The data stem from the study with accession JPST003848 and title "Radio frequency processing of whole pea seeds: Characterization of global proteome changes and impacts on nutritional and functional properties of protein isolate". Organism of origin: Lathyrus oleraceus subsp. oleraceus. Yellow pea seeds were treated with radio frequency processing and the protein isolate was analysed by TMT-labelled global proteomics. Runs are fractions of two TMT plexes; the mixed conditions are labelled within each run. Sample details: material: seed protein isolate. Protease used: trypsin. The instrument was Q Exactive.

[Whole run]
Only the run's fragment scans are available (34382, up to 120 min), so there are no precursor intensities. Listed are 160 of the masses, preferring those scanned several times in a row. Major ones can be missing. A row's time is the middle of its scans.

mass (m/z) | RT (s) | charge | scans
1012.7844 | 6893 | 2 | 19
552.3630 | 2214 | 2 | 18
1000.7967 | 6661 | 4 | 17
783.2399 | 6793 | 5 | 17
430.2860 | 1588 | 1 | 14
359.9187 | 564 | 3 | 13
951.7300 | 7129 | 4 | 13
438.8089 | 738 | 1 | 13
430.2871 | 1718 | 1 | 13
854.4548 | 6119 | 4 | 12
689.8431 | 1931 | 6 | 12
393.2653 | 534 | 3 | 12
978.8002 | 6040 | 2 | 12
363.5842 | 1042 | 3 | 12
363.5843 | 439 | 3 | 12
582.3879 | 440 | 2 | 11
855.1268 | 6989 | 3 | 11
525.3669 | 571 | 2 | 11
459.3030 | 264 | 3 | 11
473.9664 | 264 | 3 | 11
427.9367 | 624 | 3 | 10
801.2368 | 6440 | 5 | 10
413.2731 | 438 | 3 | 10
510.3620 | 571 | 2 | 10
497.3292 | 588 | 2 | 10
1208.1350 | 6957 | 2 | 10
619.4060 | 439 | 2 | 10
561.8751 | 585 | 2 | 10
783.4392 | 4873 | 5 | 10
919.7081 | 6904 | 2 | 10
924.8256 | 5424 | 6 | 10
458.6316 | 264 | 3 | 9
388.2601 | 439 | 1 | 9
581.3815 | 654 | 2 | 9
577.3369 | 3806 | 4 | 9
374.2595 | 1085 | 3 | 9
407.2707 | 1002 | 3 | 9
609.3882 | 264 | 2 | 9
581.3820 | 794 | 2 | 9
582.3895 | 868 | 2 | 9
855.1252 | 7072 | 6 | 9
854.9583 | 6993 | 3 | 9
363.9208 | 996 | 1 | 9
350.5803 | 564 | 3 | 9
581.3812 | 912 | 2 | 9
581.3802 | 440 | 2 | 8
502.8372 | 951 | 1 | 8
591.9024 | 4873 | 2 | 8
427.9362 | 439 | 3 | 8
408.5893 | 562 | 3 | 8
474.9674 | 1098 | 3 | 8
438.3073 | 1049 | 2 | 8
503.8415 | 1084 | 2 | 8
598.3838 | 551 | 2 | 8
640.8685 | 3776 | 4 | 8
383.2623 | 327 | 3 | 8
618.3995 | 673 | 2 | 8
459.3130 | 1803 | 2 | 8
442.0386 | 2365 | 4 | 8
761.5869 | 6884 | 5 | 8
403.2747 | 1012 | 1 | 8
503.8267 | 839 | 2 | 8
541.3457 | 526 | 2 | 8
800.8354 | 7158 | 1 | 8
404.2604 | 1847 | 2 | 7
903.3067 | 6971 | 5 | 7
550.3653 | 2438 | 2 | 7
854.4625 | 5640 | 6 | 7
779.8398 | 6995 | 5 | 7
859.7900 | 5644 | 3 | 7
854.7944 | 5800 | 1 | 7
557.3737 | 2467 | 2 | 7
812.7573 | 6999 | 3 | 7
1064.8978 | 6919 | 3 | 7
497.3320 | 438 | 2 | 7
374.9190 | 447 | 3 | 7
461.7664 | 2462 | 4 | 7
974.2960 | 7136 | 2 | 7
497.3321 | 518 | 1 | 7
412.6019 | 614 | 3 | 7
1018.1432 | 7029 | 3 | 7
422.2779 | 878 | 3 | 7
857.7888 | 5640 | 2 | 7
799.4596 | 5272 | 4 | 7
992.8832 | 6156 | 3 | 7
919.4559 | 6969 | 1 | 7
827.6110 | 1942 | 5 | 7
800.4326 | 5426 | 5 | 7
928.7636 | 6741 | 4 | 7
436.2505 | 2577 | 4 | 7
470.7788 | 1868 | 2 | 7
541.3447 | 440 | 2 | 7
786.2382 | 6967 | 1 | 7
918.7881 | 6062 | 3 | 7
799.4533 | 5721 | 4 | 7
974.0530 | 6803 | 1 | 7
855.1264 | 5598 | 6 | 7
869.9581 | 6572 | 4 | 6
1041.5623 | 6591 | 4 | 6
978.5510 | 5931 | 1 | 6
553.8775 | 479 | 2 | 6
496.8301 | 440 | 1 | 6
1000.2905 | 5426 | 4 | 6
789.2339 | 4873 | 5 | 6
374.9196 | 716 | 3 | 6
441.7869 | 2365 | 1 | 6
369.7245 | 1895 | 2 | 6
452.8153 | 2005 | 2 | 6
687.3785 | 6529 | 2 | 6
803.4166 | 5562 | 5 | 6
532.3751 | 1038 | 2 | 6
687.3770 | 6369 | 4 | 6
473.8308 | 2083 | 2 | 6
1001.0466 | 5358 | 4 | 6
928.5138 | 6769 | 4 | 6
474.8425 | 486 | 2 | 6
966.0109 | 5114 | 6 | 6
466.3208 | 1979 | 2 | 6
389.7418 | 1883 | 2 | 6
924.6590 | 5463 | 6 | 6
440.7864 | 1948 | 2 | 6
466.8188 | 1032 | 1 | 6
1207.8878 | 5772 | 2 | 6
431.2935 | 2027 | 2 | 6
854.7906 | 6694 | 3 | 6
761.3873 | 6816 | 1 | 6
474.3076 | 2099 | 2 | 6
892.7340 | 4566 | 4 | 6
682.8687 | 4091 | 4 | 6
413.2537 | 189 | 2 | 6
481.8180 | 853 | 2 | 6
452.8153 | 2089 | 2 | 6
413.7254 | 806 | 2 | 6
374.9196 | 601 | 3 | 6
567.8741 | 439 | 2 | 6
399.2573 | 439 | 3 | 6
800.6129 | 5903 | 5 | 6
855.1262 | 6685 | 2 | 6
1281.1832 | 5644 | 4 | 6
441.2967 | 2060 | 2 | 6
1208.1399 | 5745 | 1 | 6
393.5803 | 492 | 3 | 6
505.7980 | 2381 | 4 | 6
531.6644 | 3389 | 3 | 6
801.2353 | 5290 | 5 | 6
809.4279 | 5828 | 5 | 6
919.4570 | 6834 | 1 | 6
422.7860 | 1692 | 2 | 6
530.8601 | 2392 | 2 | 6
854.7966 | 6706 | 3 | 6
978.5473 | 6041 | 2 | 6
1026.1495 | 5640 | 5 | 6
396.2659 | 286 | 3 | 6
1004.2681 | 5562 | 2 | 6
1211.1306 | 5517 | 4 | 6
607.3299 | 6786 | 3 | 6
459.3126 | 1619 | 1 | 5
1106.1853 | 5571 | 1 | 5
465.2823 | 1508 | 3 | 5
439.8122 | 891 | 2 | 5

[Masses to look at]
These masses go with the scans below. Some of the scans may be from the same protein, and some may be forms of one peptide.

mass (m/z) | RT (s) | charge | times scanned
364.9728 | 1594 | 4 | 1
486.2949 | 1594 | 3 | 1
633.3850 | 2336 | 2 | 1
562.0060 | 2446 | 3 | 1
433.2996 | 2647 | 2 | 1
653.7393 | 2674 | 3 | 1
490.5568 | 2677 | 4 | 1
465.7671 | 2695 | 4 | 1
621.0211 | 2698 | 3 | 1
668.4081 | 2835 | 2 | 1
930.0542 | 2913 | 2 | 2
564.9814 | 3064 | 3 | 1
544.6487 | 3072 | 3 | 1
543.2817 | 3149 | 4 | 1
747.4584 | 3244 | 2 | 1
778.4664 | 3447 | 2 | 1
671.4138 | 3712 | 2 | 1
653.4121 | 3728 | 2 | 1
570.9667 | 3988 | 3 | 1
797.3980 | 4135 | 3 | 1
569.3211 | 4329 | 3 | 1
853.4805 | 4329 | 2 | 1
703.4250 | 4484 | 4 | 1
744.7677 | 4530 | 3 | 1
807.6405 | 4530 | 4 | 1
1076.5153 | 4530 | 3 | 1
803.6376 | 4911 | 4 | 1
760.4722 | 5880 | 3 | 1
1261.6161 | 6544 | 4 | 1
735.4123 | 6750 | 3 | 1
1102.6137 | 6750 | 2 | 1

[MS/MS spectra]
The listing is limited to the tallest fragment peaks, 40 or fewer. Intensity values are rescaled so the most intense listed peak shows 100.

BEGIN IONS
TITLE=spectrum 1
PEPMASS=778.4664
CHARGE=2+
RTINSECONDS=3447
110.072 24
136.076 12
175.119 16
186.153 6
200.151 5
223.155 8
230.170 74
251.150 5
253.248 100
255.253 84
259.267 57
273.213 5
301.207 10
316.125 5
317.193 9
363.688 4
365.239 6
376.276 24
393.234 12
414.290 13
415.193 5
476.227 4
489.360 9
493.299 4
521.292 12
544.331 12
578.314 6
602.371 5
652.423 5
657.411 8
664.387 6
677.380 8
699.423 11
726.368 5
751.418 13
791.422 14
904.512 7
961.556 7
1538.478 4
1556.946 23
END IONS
Assignments: y1 at 376.28, y2 at 489.36, y3 at 652.42, b1 at 393.23, b2 at 521.29, b3 at 578.31, b4 at 677.38, b5 at 791.42, b6 at 904.51, a1 at 365.24, a2 at 493.30, immonium Y at 136.08, whole tag at 230.17
Peptide call: [+229.1629]-YQGVNLYLK[+229.1629]
Confidence: 0.99
Protein: Polyadenylate-binding protein (KIW84_060351, A0A9D4W2D5)
Looks chimeric with: [+229.1629]-GGLSIISPPEK[+229.1629] [z=2] - b4 at 544.33, y3 at 602.37, b5 at 657.41, y4 at 699.42

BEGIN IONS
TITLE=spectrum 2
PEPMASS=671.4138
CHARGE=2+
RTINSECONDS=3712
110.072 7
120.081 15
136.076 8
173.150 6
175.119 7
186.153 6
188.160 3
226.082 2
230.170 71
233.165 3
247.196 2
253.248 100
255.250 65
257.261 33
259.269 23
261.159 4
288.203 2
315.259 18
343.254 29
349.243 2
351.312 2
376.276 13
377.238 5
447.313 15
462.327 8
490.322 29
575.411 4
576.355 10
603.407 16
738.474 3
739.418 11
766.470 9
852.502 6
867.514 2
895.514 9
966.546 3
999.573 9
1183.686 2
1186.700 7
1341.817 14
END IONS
Assignments: y1 at 376.28, y2 at 447.31, y3 at 576.36, y4 at 739.42, y5 at 852.50, y6 at 999.57, b1 at 343.25, b2 at 490.32, b3 at 603.41, b4 at 766.47, b5 at 895.51, b6 at 966.55, a1 at 315.26, a2 at 462.33, a3 at 575.41, a4 at 738.47, a5 at 867.51, parent at 1341.82, immonium F at 120.08, immonium Y at 136.08, whole tag at 230.17
Peptide call: [+229.1629]-LFLYEAK[+229.1629]
Confidence: 0.99
Protein: Eukaryotic translation initiation factor 3 subunit L (KIW84_050768, A0A9D5ACW5)

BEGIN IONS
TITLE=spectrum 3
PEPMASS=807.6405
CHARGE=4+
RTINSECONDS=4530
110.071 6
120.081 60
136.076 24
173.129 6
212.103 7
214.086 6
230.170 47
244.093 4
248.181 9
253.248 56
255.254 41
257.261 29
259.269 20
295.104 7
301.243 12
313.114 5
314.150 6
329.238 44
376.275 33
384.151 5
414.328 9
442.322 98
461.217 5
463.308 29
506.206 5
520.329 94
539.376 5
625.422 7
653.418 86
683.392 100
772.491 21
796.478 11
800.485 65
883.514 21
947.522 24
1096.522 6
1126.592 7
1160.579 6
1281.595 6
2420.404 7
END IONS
Assignments: y1 at 376.28, y2 at 463.31, y3 at 520.33, y4 at 683.39, y5 at 796.48, y6 at 883.51, y9 at 1126.59, b1 at 329.24, b2 at 442.32, b3 at 539.38, b4 at 653.42, b5 at 800.49, b6 at 947.52, b7 at 1096.52, b9 at 1281.60, b8-64 at 1160.58, a1 at 301.24, a2 at 414.33, a4 at 625.42, a5 at 772.49, int(PN) at 212.10, int(GGE) at 244.09, int(PNFM[+15.9949]) at 506.21, immonium F at 120.08, immonium Y at 136.08, whole tag at 230.17
Peptide call: [+229.1629]-VIPNFM[+15.9949]C[+45.9877]QGGDFTAGNGTGGESIYGSK[+229.1629]
Confidence: 0.90
Protein: Peptidyl-prolyl cis-trans isomerase (KIW84_074055, A0A9D4VQB0)

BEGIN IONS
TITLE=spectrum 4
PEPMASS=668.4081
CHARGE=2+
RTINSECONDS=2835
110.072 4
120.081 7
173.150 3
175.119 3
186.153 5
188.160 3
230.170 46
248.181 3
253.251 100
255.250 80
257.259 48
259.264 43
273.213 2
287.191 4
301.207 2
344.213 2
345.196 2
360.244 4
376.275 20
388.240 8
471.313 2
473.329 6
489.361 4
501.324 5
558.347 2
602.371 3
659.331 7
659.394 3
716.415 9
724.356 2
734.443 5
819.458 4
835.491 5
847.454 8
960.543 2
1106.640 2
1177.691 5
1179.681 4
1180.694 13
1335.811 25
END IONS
Assignments: y1 at 376.28, y2 at 489.36, y5 at 734.44, y6 at 835.49, b1 at 287.19, b2 at 388.24, b3 at 501.32, b4 at 602.37, b5 at 659.39, b6 at 716.42, b7 at 847.45, b8 at 960.54, a2 at 360.24, a3 at 473.33, a7 at 819.46, parent at 1335.81, whole tag at 230.17
Peptide call: [+229.1629]-GTLTGGMIK[+229.1629]
Confidence: 0.99
Protein: Argonaute 1 (KIW84_013449, A0A9D5BKD1)

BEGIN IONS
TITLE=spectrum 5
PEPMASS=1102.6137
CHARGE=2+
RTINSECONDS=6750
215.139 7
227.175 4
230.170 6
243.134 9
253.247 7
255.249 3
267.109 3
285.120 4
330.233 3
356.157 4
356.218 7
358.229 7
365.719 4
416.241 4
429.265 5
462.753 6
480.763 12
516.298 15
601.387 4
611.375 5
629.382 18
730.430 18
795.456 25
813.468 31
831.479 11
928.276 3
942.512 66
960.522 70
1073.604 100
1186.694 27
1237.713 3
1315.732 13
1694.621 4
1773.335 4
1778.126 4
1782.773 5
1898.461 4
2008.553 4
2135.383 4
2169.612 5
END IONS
Assignments: b1 at 358.23, b2 at 429.27, b3 at 516.30, b4 at 629.38, b5 at 730.43, b6 at 831.48, b7 at 960.52, b8 at 1073.60, b9 at 1186.69, b10 at 1315.73, b4-18 at 611.38, b6-18 at 813.47, b7-18 at 942.51, a1 at 330.23, a4 at 601.39, int(IT) at 215.14, int(LI) at 227.18, int(EL) at 243.13, int(ELI) at 356.22, whole tag at 230.17
Peptide call: [+229.1629]-QASITTELIEIISGASALTG
Confidence: 0.99
Protein: ATP synthase subunit gamma, mitochondrial (KIW84_040333, A0A9D4X9X4)

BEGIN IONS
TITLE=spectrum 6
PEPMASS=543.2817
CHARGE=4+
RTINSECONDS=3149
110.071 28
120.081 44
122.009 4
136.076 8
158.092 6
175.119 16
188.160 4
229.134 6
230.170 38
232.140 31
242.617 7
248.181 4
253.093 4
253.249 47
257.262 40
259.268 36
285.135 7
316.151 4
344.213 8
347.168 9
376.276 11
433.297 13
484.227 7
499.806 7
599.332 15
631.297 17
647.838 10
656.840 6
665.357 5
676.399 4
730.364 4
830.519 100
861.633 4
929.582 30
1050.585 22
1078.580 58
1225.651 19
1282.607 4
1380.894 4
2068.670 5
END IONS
Assignments: y1 at 175.12, y2 at 232.14, y3 at 347.17, y4 at 484.23, y4^2 at 242.62, y5 at 631.30, y5^2 at 316.15, y6 at 730.36, b4 at 830.52, b5 at 929.58, b6 at 1078.58, b7 at 1225.65, b8^2 at 656.84, y1-17 at 158.09, b8-18^2 at 647.84, a6 at 1050.59, int(HD) at 253.09, int(FH) at 285.14, immonium H at 110.07, immonium F at 120.08, whole tag at 230.17
Peptide call: [+229.1629]-K[+229.1629]AGDVC[+45.9877]FSQVFHDGR
Confidence: 0.90
Protein: Serine/arginine-rich-splicing factor sr34 (KIW84_030982, A0A9D4XTT7)

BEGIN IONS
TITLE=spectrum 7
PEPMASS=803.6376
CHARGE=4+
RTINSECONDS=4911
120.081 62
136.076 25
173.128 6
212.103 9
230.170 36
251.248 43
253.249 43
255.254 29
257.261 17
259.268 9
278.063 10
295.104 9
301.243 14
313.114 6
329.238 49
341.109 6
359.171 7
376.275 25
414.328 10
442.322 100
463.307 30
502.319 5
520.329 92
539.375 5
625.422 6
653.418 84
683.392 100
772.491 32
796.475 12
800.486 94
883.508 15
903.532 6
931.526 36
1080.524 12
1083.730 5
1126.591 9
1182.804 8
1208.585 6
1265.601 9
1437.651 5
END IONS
Relative to scan 3, this peptide measures about 16.01 Da lighter. The peaks in common include scan 3's b5, y1, y2, y3, y4, y5, y6 and y9. Shifted by that mass: that scan's b6 to 931.53, b7 to 1080.52, b9 to 1265.60.
Assignments: y1 at 376.28, y2 at 463.31, y3 at 520.33, y4 at 683.39, y5 at 796.48, y6 at 883.51, y9 at 1126.59, b1 at 329.24, b2 at 442.32, b3 at 539.38, b4 at 653.42, b5 at 800.49, b6 at 931.53, b7 at 1080.52, b8 at 1208.59, b9 at 1265.60, b11 at 1437.65, y3-18 at 502.32, a1 at 301.24, a2 at 414.33, a4 at 625.42, a5 at 772.49, a6 at 903.53, int(PN) at 212.10, int(C[+45.9877]Q) at 278.06, int(PNF) at 359.17, immonium F at 120.08, immonium Y at 136.08, whole tag at 230.17
Peptide call: [+229.1629]-VIPNFMC[+45.9877]QGGDFTAGNGTGGESIYGSK[+229.1629]
Confidence: 0.90
Protein: Peptidyl-prolyl cis-trans isomerase (KIW84_074055, A0A9D4VQB0)

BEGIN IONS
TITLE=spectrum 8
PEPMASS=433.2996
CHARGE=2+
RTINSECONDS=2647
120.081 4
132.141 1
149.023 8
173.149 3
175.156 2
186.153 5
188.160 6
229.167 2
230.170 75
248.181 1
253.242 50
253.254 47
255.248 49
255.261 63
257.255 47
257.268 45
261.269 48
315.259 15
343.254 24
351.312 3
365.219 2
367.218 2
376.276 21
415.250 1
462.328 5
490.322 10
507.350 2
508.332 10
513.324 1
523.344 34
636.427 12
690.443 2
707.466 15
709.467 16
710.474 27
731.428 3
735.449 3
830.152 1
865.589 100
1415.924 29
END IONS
Assignments: no ion series assigned
Peptide call: unassigned

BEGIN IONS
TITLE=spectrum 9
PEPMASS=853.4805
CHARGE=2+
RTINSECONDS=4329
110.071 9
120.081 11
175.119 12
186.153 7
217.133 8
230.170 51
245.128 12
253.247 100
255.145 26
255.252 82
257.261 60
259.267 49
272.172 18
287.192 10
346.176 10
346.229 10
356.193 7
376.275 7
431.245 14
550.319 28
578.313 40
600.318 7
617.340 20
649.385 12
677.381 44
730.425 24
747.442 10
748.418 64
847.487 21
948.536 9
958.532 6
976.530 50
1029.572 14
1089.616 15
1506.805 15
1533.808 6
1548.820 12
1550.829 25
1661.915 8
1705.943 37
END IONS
Assignments: y1 at 175.12, y2 at 272.17, y5 at 617.34, y6 at 730.43, y8 at 958.53, y9 at 1029.57, b1 at 287.19, b3 at 431.25, b4 at 578.31, b5 at 677.38, b6 at 748.42, b7 at 847.49, b8 at 976.53, b9 at 1089.62, y2-17 at 255.15, y3-17 at 356.19, y5-17 at 600.32, a2 at 346.23, a4 at 550.32, a5 at 649.39, a8 at 948.54, parent at 1705.94, int(PF-28) at 217.13, int(PF) at 245.13, int(PFT) at 346.18, immonium F at 120.08, whole tag at 230.17
Peptide call: [+229.1629]-GSGFVAVEIPFTPR
Confidence: 0.99
Protein: Chaperone protein ClpC, chloroplastic (P35100)

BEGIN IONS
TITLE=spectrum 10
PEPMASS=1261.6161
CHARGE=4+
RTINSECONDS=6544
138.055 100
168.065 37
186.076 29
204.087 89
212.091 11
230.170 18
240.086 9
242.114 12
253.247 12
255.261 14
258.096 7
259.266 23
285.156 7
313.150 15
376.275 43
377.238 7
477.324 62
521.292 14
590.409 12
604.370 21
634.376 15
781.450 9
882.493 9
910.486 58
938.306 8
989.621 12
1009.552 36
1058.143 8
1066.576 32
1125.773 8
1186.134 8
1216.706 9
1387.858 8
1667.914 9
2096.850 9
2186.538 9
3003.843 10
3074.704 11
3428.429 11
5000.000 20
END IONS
Assignments: no ion series assigned
Peptide call: no peptide assigned

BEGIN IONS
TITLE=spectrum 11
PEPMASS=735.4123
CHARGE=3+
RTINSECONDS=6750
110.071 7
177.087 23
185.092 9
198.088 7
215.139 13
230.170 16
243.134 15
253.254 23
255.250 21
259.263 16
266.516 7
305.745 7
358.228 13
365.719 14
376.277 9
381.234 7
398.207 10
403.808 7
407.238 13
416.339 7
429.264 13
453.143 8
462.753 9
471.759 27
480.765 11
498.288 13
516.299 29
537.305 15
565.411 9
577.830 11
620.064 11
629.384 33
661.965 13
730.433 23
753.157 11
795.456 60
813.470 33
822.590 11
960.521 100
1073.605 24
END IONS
The same neutral mass as scan 5, in a different charge state and at about the same time. Recurring here: scan 5's b1, b2, b3, b4, b5, b7 and b8.
Assignments: y2 at 177.09, b1 at 358.23, b2 at 429.26, b3 at 516.30, b4 at 629.38, b5 at 730.43, b7 at 960.52, b8 at 1073.61, b3-18 at 498.29, b6-18 at 813.47, int(IT) at 215.14, int(EL) at 243.13, whole tag at 230.17
Peptide call: [+229.1629]-QASITTELIEIISGASALTG
Confidence: 0.90
Protein: ATP synthase subunit gamma, mitochondrial (KIW84_040333, A0A9D4X9X4)

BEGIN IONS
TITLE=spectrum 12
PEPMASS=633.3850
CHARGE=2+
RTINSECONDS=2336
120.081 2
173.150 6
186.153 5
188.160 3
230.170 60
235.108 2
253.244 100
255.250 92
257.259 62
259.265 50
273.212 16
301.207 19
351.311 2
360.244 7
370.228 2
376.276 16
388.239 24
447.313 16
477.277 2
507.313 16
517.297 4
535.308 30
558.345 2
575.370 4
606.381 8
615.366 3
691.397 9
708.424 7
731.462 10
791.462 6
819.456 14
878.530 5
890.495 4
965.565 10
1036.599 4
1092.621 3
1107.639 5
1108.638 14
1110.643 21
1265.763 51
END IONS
Assignments: y1 at 376.28, y2 at 447.31, y3 at 575.37, y5 at 731.46, y6 at 878.53, y7 at 965.57, b1 at 301.21, b2 at 388.24, b3 at 535.31, b5 at 691.40, b6 at 819.46, b7 at 890.50, y3-17 at 558.35, y4-17 at 615.37, b2-18 at 370.23, b3-18 at 517.30, a1 at 273.21, a2 at 360.24, a3 at 507.31, a6 at 791.46, parent at 1265.76, immonium F at 120.08, whole tag at 230.17
Peptide call: [+229.1629]-ASFVGQAK[+229.1629]
Confidence: 0.99
Protein: Uncharacterized protein (KIW84_022046, A0A9D4YAQ4)

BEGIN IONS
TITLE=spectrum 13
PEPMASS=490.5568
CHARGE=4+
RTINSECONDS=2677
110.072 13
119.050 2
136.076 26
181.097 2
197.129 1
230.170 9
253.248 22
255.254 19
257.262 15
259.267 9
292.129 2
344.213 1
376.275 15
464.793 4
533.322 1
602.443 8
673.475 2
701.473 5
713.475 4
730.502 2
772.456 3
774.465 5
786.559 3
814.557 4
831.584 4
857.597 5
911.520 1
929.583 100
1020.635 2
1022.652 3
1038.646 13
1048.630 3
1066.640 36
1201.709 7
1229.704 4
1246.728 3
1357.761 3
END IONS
Assignments: y1 at 376.28, y3 at 602.44, y4 at 730.50, b1 at 344.21, b2 at 701.47, b3 at 814.56, b4 at 929.58, b5 at 1066.64, b6 at 1229.70, b7 at 1357.76, y4-17 at 713.48, b5-18 at 1048.63, a2 at 673.48, a3 at 786.56, a5 at 1038.65, a6 at 1201.71, int(YQ) at 292.13, immonium H at 110.07, immonium Y at 136.08, whole tag at 230.17
Peptide call: [+229.1629]-NK[+229.1629]LDHYQILK[+229.1629]
Confidence: 0.99
Protein: 50S ribosomal protein L23, chloroplastic (KIW84_035610, A0A9D4Y352)

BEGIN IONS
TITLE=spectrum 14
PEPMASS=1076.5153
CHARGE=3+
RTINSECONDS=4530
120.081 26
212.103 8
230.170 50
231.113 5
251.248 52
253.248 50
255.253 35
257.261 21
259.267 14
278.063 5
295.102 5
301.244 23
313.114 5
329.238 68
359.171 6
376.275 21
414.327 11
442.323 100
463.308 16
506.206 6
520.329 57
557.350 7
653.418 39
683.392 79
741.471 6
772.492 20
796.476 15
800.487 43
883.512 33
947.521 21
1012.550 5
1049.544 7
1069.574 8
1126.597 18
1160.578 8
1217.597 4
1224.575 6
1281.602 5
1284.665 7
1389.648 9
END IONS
Same neutral mass as scan 3, in a different charge state and at about the same time. The peaks in common include that scan's b9, y1, y2, y3, y4, y5, y6 and y9.
Assignments: y1 at 376.28, y2 at 463.31, y3 at 520.33, y4 at 683.39, y5 at 796.48, y6 at 883.51, y7 at 1012.55, y8 at 1069.57, y9 at 1126.60, y11 at 1284.67, b1 at 329.24, b2 at 442.32, b4 at 653.42, b5 at 800.49, b6 at 947.52, b8 at 1224.58, b9 at 1281.60, b8-64 at 1160.58, b9-64 at 1217.60, b11-64 at 1389.65, a1 at 301.24, a2 at 414.33, a5 at 772.49, int(PN) at 212.10, int(C[+45.9877]Q) at 278.06, int(PNF) at 359.17, int(PNFM[+15.9949]) at 506.21, immonium F at 120.08, whole tag at 230.17
Peptide call: [+229.1629]-VIPNFM[+15.9949]C[+45.9877]QGGDFTAGNGTGGESIYGSK[+229.1629]
Confidence: 0.90
Protein: Peptidyl-prolyl cis-trans isomerase (KIW84_074055, A0A9D4VQB0)

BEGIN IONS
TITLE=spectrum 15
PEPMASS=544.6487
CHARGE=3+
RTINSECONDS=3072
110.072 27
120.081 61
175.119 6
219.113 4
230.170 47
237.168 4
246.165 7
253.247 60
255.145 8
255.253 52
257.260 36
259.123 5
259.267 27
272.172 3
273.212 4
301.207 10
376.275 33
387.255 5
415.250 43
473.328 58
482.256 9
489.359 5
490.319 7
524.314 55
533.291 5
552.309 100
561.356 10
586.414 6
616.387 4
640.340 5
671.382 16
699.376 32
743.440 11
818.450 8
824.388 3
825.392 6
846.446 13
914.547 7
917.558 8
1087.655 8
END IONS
Assignments: y1 at 376.28, y2 at 473.33, y2^2 at 237.17, y3 at 586.41, b1 at 301.21, b2 at 415.25, b3 at 552.31, b4 at 699.38, b5 at 846.45, a1 at 273.21, a2 at 387.26, a3 at 524.31, a4 at 671.38, a5 at 818.45, int(FA) at 219.11, immonium H at 110.07, immonium F at 120.08, whole tag at 230.17
Peptide call: [+229.1629]-ANHFFAELPK[+229.1629]
Confidence: 0.99
Protein: Argonaute 1 (KIW84_013449, A0A9D5BKD1)

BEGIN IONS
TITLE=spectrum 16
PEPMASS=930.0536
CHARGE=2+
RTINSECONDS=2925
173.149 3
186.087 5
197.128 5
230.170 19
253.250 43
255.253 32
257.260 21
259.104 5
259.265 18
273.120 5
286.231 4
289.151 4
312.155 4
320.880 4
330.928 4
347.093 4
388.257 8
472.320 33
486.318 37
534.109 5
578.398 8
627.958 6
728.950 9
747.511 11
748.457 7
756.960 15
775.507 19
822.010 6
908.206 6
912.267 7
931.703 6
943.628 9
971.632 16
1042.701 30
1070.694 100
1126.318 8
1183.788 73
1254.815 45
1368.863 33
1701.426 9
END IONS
Assignments: b3 at 775.51, b5 at 971.63, b6 at 1070.69, b7 at 1183.79, b8 at 1254.82, b9 at 1368.86, b11^2 at 756.96, b11-17^2 at 748.46, a3 at 747.51, a5 at 943.63, a6 at 1042.70, int(AN) at 186.09, int(PV) at 197.13, int(NSG) at 259.10, int(ANS) at 273.12, whole tag at 230.17
Peptide call: [+229.1629]-TSK[+229.1629]PVVIANSGQLS
Confidence: 0.99
Protein: Peptidyl-prolyl cis-trans isomerase (KIW84_074055, A0A9D4VQB0)

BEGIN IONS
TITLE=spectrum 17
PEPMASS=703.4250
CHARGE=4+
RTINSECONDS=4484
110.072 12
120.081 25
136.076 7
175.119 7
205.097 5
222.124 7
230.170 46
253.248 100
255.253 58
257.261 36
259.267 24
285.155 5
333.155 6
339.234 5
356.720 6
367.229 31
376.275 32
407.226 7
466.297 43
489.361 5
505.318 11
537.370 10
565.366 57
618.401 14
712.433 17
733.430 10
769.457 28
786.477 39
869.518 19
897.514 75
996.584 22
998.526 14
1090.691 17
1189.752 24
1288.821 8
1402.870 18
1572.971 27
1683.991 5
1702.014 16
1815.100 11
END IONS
Assignments: y1 at 376.28, y2 at 505.32, y3 at 618.40, y4 at 733.43, y5 at 1090.69, y6 at 1189.75, y7 at 1288.82, y8 at 1402.87, y10 at 1572.97, y11 at 1702.01, y12 at 1815.10, b1 at 367.23, b2 at 466.30, b3 at 565.37, b4 at 712.43, b4^2 at 356.72, b5 at 769.46, b6 at 897.51, b7 at 996.58, y11-18 at 1683.99, a1 at 339.23, a3 at 537.37, a6 at 869.52, int(FG) at 205.10, int(GQV) at 285.16, int(FGQ) at 333.16, immonium H at 110.07, immonium F at 120.08, whole tag at 230.17
Peptide call: [+229.1629]-HVVFGQVIEGLNVVK[+229.1629]DIEK[+229.1629]
Confidence: 0.99
Protein: Peptidyl-prolyl cis-trans isomerase (KIW84_074055, A0A9D4VQB0)

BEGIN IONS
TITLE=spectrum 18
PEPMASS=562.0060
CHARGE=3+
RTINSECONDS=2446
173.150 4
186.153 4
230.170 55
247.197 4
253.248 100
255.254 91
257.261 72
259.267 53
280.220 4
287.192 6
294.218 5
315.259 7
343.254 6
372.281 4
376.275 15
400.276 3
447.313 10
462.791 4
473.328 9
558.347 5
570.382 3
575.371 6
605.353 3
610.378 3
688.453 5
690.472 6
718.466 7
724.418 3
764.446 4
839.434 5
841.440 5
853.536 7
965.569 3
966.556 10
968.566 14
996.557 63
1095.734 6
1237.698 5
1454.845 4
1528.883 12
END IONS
Assignments: y1 at 376.28, y2 at 447.31, y3 at 575.37, y4 at 688.45, b1^2 at 294.22, b2 at 718.47, b4 at 996.56, b6 at 1237.70, y3-17 at 558.35, a2 at 690.47, a3 at 853.54, a4 at 968.57, whole tag at 230.17
Peptide call: [+229.1629]-K[+229.1629]MYDIQAK[+229.1629]
Confidence: 0.99
Protein: 50S ribosomal protein L23, chloroplastic (KIW84_035610, A0A9D4Y352)

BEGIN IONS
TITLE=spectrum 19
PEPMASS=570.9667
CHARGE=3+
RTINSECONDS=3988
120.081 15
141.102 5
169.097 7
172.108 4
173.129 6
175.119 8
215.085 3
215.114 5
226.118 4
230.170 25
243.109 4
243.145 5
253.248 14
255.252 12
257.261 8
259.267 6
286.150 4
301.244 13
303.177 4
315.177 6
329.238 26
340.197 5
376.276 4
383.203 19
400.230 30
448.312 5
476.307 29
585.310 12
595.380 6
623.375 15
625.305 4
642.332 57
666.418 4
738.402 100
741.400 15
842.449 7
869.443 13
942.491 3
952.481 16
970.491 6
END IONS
Assignments: y1 at 175.12, y3 at 303.18, y4 at 400.23, y6 at 585.31, y7 at 642.33, y8 at 741.40, y9 at 842.45, b1 at 329.24, b2 at 476.31, b3 at 623.38, b4 at 738.40, b5 at 869.44, b6 at 970.49, y2-17 at 215.11, y3-17 at 286.15, y4-17 at 383.20, y7-17 at 625.31, b6-18 at 952.48, a1 at 301.24, a2 at 448.31, a3 at 595.38, a6 at 942.49, int(PA-28) at 141.10, int(PA) at 169.10, int(QP) at 226.12, int(GGQ) at 243.11, immonium F at 120.08, whole tag at 230.17
Peptide call: [+229.1629]-VFFDMTVGGQPAGR
Confidence: 0.99
Protein: Peptidyl-prolyl cis-trans isomerase (KIW84_074055, A0A9D4VQB0)

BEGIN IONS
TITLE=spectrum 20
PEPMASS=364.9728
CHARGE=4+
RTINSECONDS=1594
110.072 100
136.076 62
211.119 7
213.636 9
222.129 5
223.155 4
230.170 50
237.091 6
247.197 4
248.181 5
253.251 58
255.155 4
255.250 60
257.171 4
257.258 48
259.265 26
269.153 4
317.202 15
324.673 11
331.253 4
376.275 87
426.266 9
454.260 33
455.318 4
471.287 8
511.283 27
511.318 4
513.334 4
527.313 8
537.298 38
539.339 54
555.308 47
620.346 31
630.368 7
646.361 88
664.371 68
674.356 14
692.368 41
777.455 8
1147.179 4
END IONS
Assignments: y1 at 376.28, y2 at 539.34, b1 at 317.20, b2 at 454.26, b3 at 555.31, b4 at 692.37, b5^3 at 269.15, b3-18 at 537.30, b4-18 at 674.36, a2 at 426.27, a3 at 527.31, a4 at 664.37, immonium H at 110.07, immonium Y at 136.08, whole tag at 230.17
Peptide call: [+229.1629]-SHTHLIYK[+229.1629]
Confidence: 0.99
Protein: Uncharacterized protein (KIW84_058437, A0A9D4X7D9)

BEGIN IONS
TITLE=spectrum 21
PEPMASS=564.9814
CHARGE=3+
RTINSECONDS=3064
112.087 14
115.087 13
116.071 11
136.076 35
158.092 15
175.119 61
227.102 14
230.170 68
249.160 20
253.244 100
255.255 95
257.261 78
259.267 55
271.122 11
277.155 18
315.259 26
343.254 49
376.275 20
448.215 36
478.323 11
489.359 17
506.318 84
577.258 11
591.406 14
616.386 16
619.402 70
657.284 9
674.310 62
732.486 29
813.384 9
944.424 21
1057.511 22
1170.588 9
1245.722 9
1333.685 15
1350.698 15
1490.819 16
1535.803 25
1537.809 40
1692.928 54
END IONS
Assignments: y1 at 175.12, y4 at 448.22, y5 at 577.26, y6 at 674.31, b1 at 343.25, b2 at 506.32, b3 at 619.40, b4 at 732.49, b8 at 1245.72, y1-17 at 158.09, y6-17 at 657.28, y7-17 at 813.38, y8-17 at 944.42, y9-17 at 1057.51, y10-17 at 1170.59, a1 at 315.26, a2 at 478.32, a3 at 591.41, parent at 1692.93, int(PE) at 227.10, int(YI-28) at 249.16, int(YI) at 277.16, immonium R-17 at 112.09, immonium Y at 136.08, whole tag at 230.17
Peptide call: [+229.1629]-LYIIMRPESGER
Confidence: 0.99
Protein: Uncharacterized protein (KIW84_058437, A0A9D4X7D9)

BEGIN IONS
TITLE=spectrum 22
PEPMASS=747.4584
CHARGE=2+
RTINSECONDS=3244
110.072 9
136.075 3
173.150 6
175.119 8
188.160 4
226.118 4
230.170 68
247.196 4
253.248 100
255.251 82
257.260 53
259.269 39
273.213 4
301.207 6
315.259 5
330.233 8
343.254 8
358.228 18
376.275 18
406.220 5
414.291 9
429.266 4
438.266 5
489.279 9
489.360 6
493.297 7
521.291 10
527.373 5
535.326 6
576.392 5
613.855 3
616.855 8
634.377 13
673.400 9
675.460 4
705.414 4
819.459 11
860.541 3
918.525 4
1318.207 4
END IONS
Assignments: y1 at 376.28, y2 at 489.36, y3 at 576.39, y4 at 675.46, y6 at 860.54, b1 at 358.23, b2 at 521.29, b3 at 634.38, b4 at 705.41, b5 at 819.46, b6 at 918.53, a1 at 330.23, a2 at 493.30, immonium Y at 136.08, whole tag at 230.17
Peptide call: [+229.1629]-QYLANVSLK[+229.1629]
Confidence: 0.99
Protein: Argonaute 1 (KIW84_013449, A0A9D5BKD1)

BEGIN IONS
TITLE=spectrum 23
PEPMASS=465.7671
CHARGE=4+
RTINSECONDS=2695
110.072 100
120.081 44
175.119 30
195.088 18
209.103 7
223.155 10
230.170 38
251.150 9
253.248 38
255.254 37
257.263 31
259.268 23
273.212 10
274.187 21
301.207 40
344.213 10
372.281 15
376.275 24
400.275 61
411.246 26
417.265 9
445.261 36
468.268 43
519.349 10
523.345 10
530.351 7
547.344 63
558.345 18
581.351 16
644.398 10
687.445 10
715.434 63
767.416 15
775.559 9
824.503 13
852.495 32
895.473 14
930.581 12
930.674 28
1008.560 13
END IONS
Assignments: y1 at 175.12, y2 at 274.19, y3 at 411.25, y4 at 468.27, y5 at 581.35, y7 at 767.42, y8 at 895.47, y9 at 1008.56, b1 at 301.21, b2 at 400.28, b3 at 547.34, b4 at 644.40, b5 at 715.43, b6 at 852.50, a1 at 273.21, a2 at 372.28, a3 at 519.35, a6 at 824.50, int(GH) at 195.09, int(AH) at 209.10, int(HL-28) at 223.16, int(HL) at 251.15, immonium H at 110.07, immonium F at 120.08, whole tag at 230.17
Peptide call: [+229.1629]-AVFPAHLQGELGHVR
Confidence: 0.99
Protein: Uncharacterized protein (KIW84_058437, A0A9D4X7D9)

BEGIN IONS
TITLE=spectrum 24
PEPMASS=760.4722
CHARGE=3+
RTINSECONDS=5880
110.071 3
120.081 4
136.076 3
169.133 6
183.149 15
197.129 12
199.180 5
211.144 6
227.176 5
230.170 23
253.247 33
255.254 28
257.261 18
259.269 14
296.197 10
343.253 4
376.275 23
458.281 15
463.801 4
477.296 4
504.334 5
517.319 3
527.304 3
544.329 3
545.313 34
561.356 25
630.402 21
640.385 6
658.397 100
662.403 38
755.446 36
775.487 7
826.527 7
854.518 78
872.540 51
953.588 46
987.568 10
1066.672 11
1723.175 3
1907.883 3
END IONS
Assignments: y1 at 376.28, y2 at 504.33, y3 at 561.36, y4 at 662.40, y5 at 775.49, y6 at 872.54, y7 at 987.57, b1 at 343.25, b2 at 458.28, b3 at 545.31, b4 at 658.40, b5 at 755.45, b6 at 854.52, b7 at 953.59, b8 at 1066.67, y3-17 at 544.33, b3-18 at 527.30, b4-18 at 640.39, a3 at 517.32, a4 at 630.40, a6 at 826.53, int(PV-28) at 169.13, int(IP-28) at 183.15, int(PV) at 197.13, int(LI-28) at 199.18, int(IP) at 211.14, int(LI) at 227.18, int(PVV) at 296.20, whole tag at 230.17
Peptide call: [+229.1629]-LDSIPVVLIIDPITGQK[+229.1629]
Confidence: 0.99
Protein: UBX domain-containing protein (KIW84_043335, A0A9D4XF23)

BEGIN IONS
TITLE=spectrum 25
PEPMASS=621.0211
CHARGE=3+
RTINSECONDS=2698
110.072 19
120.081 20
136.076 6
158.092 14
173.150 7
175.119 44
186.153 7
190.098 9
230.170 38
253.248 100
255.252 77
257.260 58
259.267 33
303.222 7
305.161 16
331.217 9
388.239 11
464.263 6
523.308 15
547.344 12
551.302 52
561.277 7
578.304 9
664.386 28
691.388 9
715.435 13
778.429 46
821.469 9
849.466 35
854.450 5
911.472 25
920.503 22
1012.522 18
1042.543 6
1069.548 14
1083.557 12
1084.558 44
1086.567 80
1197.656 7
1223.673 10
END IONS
Assignments: y1 at 175.12, b3 at 547.34, b5 at 715.44, y1-17 at 158.09, immonium H at 110.07, immonium F at 120.08, whole tag at 230.17
Peptide call: [+229.1629]-AVFPAHLQGELGHVR at M+1
Confidence: 0.45
Alternative assignments: none of these (0.55)
Protein: Uncharacterized protein (KIW84_058437, A0A9D4X7D9), if the peptide is right

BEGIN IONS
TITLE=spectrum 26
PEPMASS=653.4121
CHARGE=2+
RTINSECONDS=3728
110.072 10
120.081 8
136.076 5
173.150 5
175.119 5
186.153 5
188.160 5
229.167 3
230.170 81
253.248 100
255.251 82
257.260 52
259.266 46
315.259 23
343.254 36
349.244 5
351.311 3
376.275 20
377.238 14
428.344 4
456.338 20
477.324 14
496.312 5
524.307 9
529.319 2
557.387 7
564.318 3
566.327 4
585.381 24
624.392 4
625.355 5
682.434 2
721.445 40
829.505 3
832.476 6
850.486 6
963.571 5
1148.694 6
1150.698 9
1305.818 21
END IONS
Assignments: y1 at 376.28, y2 at 477.32, y3 at 624.39, y4 at 721.45, y5 at 850.49, y6 at 963.57, b1 at 343.25, b2 at 456.34, b3 at 585.38, b4 at 682.43, b5 at 829.51, y5-18 at 832.48, a1 at 315.26, a2 at 428.34, a3 at 557.39, parent at 1305.82, immonium F at 120.08, whole tag at 230.17
Peptide call: [+229.1629]-LLEPFTK[+229.1629]
Confidence: 0.99
Protein: RRM domain-containing protein (KIW84_020694, A0A9D5B7N8)

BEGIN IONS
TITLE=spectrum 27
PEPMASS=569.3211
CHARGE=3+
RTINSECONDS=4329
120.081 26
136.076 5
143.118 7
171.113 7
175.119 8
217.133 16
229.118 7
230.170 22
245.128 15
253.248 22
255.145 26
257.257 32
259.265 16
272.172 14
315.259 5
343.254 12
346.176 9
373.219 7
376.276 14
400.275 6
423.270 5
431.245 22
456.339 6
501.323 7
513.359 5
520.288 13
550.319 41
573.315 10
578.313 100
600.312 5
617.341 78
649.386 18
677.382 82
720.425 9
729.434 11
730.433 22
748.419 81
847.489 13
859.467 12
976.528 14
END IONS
The same neutral mass as scan 9, at another charge and at about the same time. Recurring here: scan 9's b4, b5, b6, b7, b8, y1, y2 and y5.
Assignments: y1 at 175.12, y2 at 272.17, y3 at 373.22, y4 at 520.29, y5 at 617.34, y7 at 859.47, b3 at 431.25, b4 at 578.31, b5 at 677.38, b6 at 748.42, b7 at 847.49, b8 at 976.53, y2-17 at 255.15, y5-17 at 600.31, a4 at 550.32, a5 at 649.39, a6 at 720.43, int(VA-28) at 143.12, int(VA) at 171.11, int(PF-28) at 217.13, int(VE) at 229.12, int(PF) at 245.13, int(PFT) at 346.18, immonium F at 120.08, whole tag at 230.17
Peptide call: [+229.1629]-GSGFVAVEIPFTPR
Confidence: 0.99
Protein: Chaperone protein ClpC, chloroplastic (P35100)

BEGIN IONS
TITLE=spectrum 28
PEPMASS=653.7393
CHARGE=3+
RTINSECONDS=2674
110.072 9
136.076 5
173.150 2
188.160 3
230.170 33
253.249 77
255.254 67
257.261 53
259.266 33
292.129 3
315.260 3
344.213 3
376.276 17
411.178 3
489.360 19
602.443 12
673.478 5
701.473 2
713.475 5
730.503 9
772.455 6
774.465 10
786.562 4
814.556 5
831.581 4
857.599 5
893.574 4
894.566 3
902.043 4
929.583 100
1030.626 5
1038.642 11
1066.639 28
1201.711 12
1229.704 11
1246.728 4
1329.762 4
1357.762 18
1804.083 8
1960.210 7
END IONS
The same neutral mass as scan 13, in a different charge state and at about the same time. Recurring here: that scan's b3, b4, b5, b6, b7, y1, y3 and y4.
Assignments: y1 at 376.28, y2 at 489.36, y3 at 602.44, y4 at 730.50, y5 at 893.57, y6 at 1030.63, b1 at 344.21, b2 at 701.47, b3 at 814.56, b4 at 929.58, b5 at 1066.64, b6 at 1229.70, b7 at 1357.76, y4-17 at 713.48, a2 at 673.48, a3 at 786.56, a5 at 1038.64, a6 at 1201.71, a7 at 1329.76, int(YQ) at 292.13, immonium H at 110.07, immonium Y at 136.08, whole tag at 230.17
Peptide call: [+229.1629]-NK[+229.1629]LDHYQILK[+229.1629]
Confidence: 0.99
Protein: 50S ribosomal protein L23, chloroplastic (KIW84_035610, A0A9D4Y352)

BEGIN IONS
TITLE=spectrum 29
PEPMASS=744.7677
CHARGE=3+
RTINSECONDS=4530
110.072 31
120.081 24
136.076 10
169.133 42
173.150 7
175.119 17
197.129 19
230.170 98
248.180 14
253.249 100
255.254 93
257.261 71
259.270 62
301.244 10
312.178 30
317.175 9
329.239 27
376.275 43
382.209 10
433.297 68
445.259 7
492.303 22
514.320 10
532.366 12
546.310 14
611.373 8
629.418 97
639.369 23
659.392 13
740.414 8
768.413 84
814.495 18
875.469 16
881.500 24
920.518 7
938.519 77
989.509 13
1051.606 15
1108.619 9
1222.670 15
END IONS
Assignments: y1 at 376.28, y2 at 433.30, y3 at 532.37, y4 at 629.42, y6 at 814.50, b1 at 329.24, b2 at 492.30, b3 at 639.37, b4 at 768.41, b5 at 881.50, b6 at 938.52, b7 at 1051.61, b8 at 1108.62, b9 at 1222.67, b6-18 at 920.52, a1 at 301.24, a3 at 611.37, a4 at 740.41, int(PV-28) at 169.13, int(PV) at 197.13, int(IGNP) at 382.21, immonium F at 120.08, immonium Y at 136.08, whole tag at 230.17
Peptide call: [+229.1629]-VYFEIGIGNPVGQPVGK[+229.1629]
Confidence: 0.99
Protein: Peptidyl-prolyl cis-trans isomerase (KIW84_066604, A0A9D5ABT5)

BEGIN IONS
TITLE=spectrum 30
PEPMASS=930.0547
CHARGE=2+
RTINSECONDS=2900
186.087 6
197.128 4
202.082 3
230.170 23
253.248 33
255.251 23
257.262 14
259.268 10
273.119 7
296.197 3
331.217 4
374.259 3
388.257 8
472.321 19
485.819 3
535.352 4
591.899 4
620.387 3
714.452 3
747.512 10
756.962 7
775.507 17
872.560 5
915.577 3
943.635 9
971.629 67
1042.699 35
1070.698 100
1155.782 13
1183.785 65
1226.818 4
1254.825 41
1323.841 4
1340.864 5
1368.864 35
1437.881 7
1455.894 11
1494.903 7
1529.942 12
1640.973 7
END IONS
Same precursor as scan 16 and at about the same time. Shared peaks include that scan's b3, b5, b6, b7, b8, b9 and b11^2.
Assignments: b1 at 331.22, b3 at 775.51, b4 at 872.56, b5 at 971.63, b6 at 1070.70, b7 at 1183.79, b8 at 1254.83, b9 at 1368.86, b10 at 1455.89, b11^2 at 756.96, b12 at 1640.97, b10-18 at 1437.88, b11-18 at 1494.90, a3 at 747.51, a5 at 943.64, a6 at 1042.70, a7 at 1155.78, a8 at 1226.82, a9 at 1340.86, int(AN) at 186.09, int(PV) at 197.13, int(NS) at 202.08, int(ANS) at 273.12, int(PVV) at 296.20, whole tag at 230.17
Peptide call: [+229.1629]-TSK[+229.1629]PVVIANSGQLS
Confidence: 0.99
Protein: Peptidyl-prolyl cis-trans isomerase (KIW84_074055, A0A9D4VQB0)

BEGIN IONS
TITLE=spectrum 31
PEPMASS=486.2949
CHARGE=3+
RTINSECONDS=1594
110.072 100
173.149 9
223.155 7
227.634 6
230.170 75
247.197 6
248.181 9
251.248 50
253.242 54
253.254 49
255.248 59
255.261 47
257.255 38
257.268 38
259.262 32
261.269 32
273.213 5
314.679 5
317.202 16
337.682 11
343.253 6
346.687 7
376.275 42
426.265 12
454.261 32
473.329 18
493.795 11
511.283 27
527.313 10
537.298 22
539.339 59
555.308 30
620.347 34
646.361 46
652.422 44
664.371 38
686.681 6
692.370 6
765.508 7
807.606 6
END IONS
The same neutral mass as scan 20, at another charge and at about the same time. The peaks in common include that scan's b1, b2, b3, b4, y1 and y2.
Assignments: y1 at 376.28, y2 at 539.34, y3 at 652.42, y4 at 765.51, b1 at 317.20, b2 at 454.26, b2^2 at 227.63, b3 at 555.31, b4 at 692.37, b4^2 at 346.69, y6-17^2 at 493.80, b3-18 at 537.30, b4-18^2 at 337.68, a2 at 426.27, a3 at 527.31, a4 at 664.37, immonium H at 110.07, whole tag at 230.17
Peptide call: [+229.1629]-SHTHLIYK[+229.1629]
Confidence: 0.99
Protein: Uncharacterized protein (KIW84_058437, A0A9D4X7D9)

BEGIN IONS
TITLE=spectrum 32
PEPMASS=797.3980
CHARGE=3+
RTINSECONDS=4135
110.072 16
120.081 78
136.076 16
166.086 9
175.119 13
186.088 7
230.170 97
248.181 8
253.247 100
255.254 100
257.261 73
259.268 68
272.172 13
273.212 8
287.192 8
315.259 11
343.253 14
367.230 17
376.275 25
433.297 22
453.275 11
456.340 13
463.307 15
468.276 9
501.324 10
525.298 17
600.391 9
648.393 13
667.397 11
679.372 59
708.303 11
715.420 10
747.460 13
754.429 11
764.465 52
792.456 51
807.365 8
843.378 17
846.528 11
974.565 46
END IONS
Assignments: y1 at 166.09, b1 at 367.23, b2 at 468.28, b3 at 525.30, b5 at 679.37, b6 at 792.46, b7^2 at 453.28, b8-18 at 974.57, a6 at 764.47, immonium H at 110.07, immonium F at 120.08, whole tag at 230.17
Peptide call: [+229.1629]-HTGPGILSMANAGPGTNGSQFF
Confidence: 0.90
Protein: Peptidyl-prolyl cis-trans isomerase (KIW84_074055, A0A9D4VQB0)

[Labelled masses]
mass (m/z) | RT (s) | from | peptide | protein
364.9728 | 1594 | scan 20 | [+229.1629]-SHTHLIYK[+229.1629] | Uncharacterized protein (A0A9D4X7D9)
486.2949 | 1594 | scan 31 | [+229.1629]-SHTHLIYK[+229.1629] | Uncharacterized protein (A0A9D4X7D9)
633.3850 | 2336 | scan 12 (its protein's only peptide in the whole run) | [+229.1629]-ASFVGQAK[+229.1629] | Uncharacterized protein (A0A9D4YAQ4) (rests on one peptide)
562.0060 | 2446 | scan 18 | [+229.1629]-K[+229.1629]MYDIQAK[+229.1629] | 50S ribosomal protein L23, chloroplastic (A0A9D4Y352)
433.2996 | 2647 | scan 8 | unknown | -
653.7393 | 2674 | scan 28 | [+229.1629]-NK[+229.1629]LDHYQILK[+229.1629] | 50S ribosomal protein L23, chloroplastic (A0A9D4Y352)
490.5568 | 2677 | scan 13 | [+229.1629]-NK[+229.1629]LDHYQILK[+229.1629] | 50S ribosomal protein L23, chloroplastic (A0A9D4Y352)
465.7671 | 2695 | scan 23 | [+229.1629]-AVFPAHLQGELGHVR | Uncharacterized protein (A0A9D4X7D9)
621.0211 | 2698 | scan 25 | [+229.1629]-AVFPAHLQGELGHVR at M+1 (only a guess) | Uncharacterized protein (A0A9D4X7D9), if the peptide is right
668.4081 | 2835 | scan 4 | [+229.1629]-GTLTGGMIK[+229.1629] | Argonaute 1 (A0A9D5BKD1)
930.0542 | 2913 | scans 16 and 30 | [+229.1629]-TSK[+229.1629]PVVIANSGQLS | Peptidyl-prolyl cis-trans isomerase (A0A9D4VQB0)
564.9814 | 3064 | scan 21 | [+229.1629]-LYIIMRPESGER | Uncharacterized protein (A0A9D4X7D9)
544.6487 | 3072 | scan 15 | [+229.1629]-ANHFFAELPK[+229.1629] | Argonaute 1 (A0A9D5BKD1)
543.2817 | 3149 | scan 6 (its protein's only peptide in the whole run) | [+229.1629]-K[+229.1629]AGDVC[+45.9877]FSQVFHDGR | Serine/arginine-rich-splicing factor sr34 (A0A9D4XTT7) (rests on one peptide)
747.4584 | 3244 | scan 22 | [+229.1629]-QYLANVSLK[+229.1629] | Argonaute 1 (A0A9D5BKD1)
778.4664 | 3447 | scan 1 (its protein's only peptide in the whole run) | [+229.1629]-YQGVNLYLK[+229.1629] | Polyadenylate-binding protein (A0A9D4W2D5) (rests on one peptide)
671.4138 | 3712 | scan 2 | [+229.1629]-LFLYEAK[+229.1629] | Eukaryotic translation initiation factor 3 subunit L (A0A9D5ACW5)
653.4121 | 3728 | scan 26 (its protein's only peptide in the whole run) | [+229.1629]-LLEPFTK[+229.1629] | RRM domain-containing protein (A0A9D5B7N8) (rests on one peptide)
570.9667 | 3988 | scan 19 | [+229.1629]-VFFDMTVGGQPAGR | Peptidyl-prolyl cis-trans isomerase (A0A9D4VQB0)
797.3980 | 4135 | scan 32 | [+229.1629]-HTGPGILSMANAGPGTNGSQFF | Peptidyl-prolyl cis-trans isomerase (A0A9D4VQB0)
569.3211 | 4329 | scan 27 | [+229.1629]-GSGFVAVEIPFTPR | Chaperone protein ClpC, chloroplastic (P35100)
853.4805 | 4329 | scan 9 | [+229.1629]-GSGFVAVEIPFTPR | Chaperone protein ClpC, chloroplastic (P35100)
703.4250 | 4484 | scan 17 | [+229.1629]-HVVFGQVIEGLNVVK[+229.1629]DIEK[+229.1629] | Peptidyl-prolyl cis-trans isomerase (A0A9D4VQB0)
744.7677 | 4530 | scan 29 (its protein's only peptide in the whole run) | [+229.1629]-VYFEIGIGNPVGQPVGK[+229.1629] | Peptidyl-prolyl cis-trans isomerase (A0A9D5ABT5) (rests on one peptide)
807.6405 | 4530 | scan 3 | [+229.1629]-VIPNFM[+15.9949]C[+45.9877]QGGDFTAGNGTGGESIYGSK[+229.1629] | Peptidyl-prolyl cis-trans isomerase (A0A9D4VQB0)
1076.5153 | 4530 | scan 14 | [+229.1629]-VIPNFM[+15.9949]C[+45.9877]QGGDFTAGNGTGGESIYGSK[+229.1629] | Peptidyl-prolyl cis-trans isomerase (A0A9D4VQB0)
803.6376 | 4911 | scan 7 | [+229.1629]-VIPNFMC[+45.9877]QGGDFTAGNGTGGESIYGSK[+229.1629] | Peptidyl-prolyl cis-trans isomerase (A0A9D4VQB0)
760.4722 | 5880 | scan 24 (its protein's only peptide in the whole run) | [+229.1629]-LDSIPVVLIIDPITGQK[+229.1629] | UBX domain-containing protein (A0A9D4XF23) (rests on one peptide)
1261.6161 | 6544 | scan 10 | unknown | -
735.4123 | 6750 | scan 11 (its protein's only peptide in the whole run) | [+229.1629]-QASITTELIEIISGASALTG | ATP synthase subunit gamma, mitochondrial (A0A9D4X9X4) (rests on one peptide)
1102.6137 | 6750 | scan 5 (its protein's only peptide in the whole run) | [+229.1629]-QASITTELIEIISGASALTG | ATP synthase subunit gamma, mitochondrial (A0A9D4X9X4) (rests on one peptide)

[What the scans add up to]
- Scans 3, 7, 14, 16, 17, 19, 30 and 32: 5 peptides of Peptidyl-prolyl cis-trans isomerase (KIW84_074055, A0A9D4VQB0). These scans cover residues 6-19, 63-89, 99-120, 133-151 and 159-172 of its 172 residues.
- Scans 4, 15 and 22: 3 peptides of Argonaute 1 (KIW84_013449, A0A9D5BKD1). These scans cover residues 253-262, 774-782 and 872-880 of its 1106 residues.
- Scans 13, 18 and 28: 2 peptides of 50S ribosomal protein L23, chloroplastic (KIW84_035610, A0A9D4Y352). These scans cover residues 73-82 and 119-126 of its 160 residues.
- Scans 20, 21, 23 and 31: 3 peptides of Uncharacterized protein (KIW84_058437, A0A9D4X7D9). These scans cover residues 45-56, 151-158 and 203-217 of its 282 residues. Scan 25 may belong here too.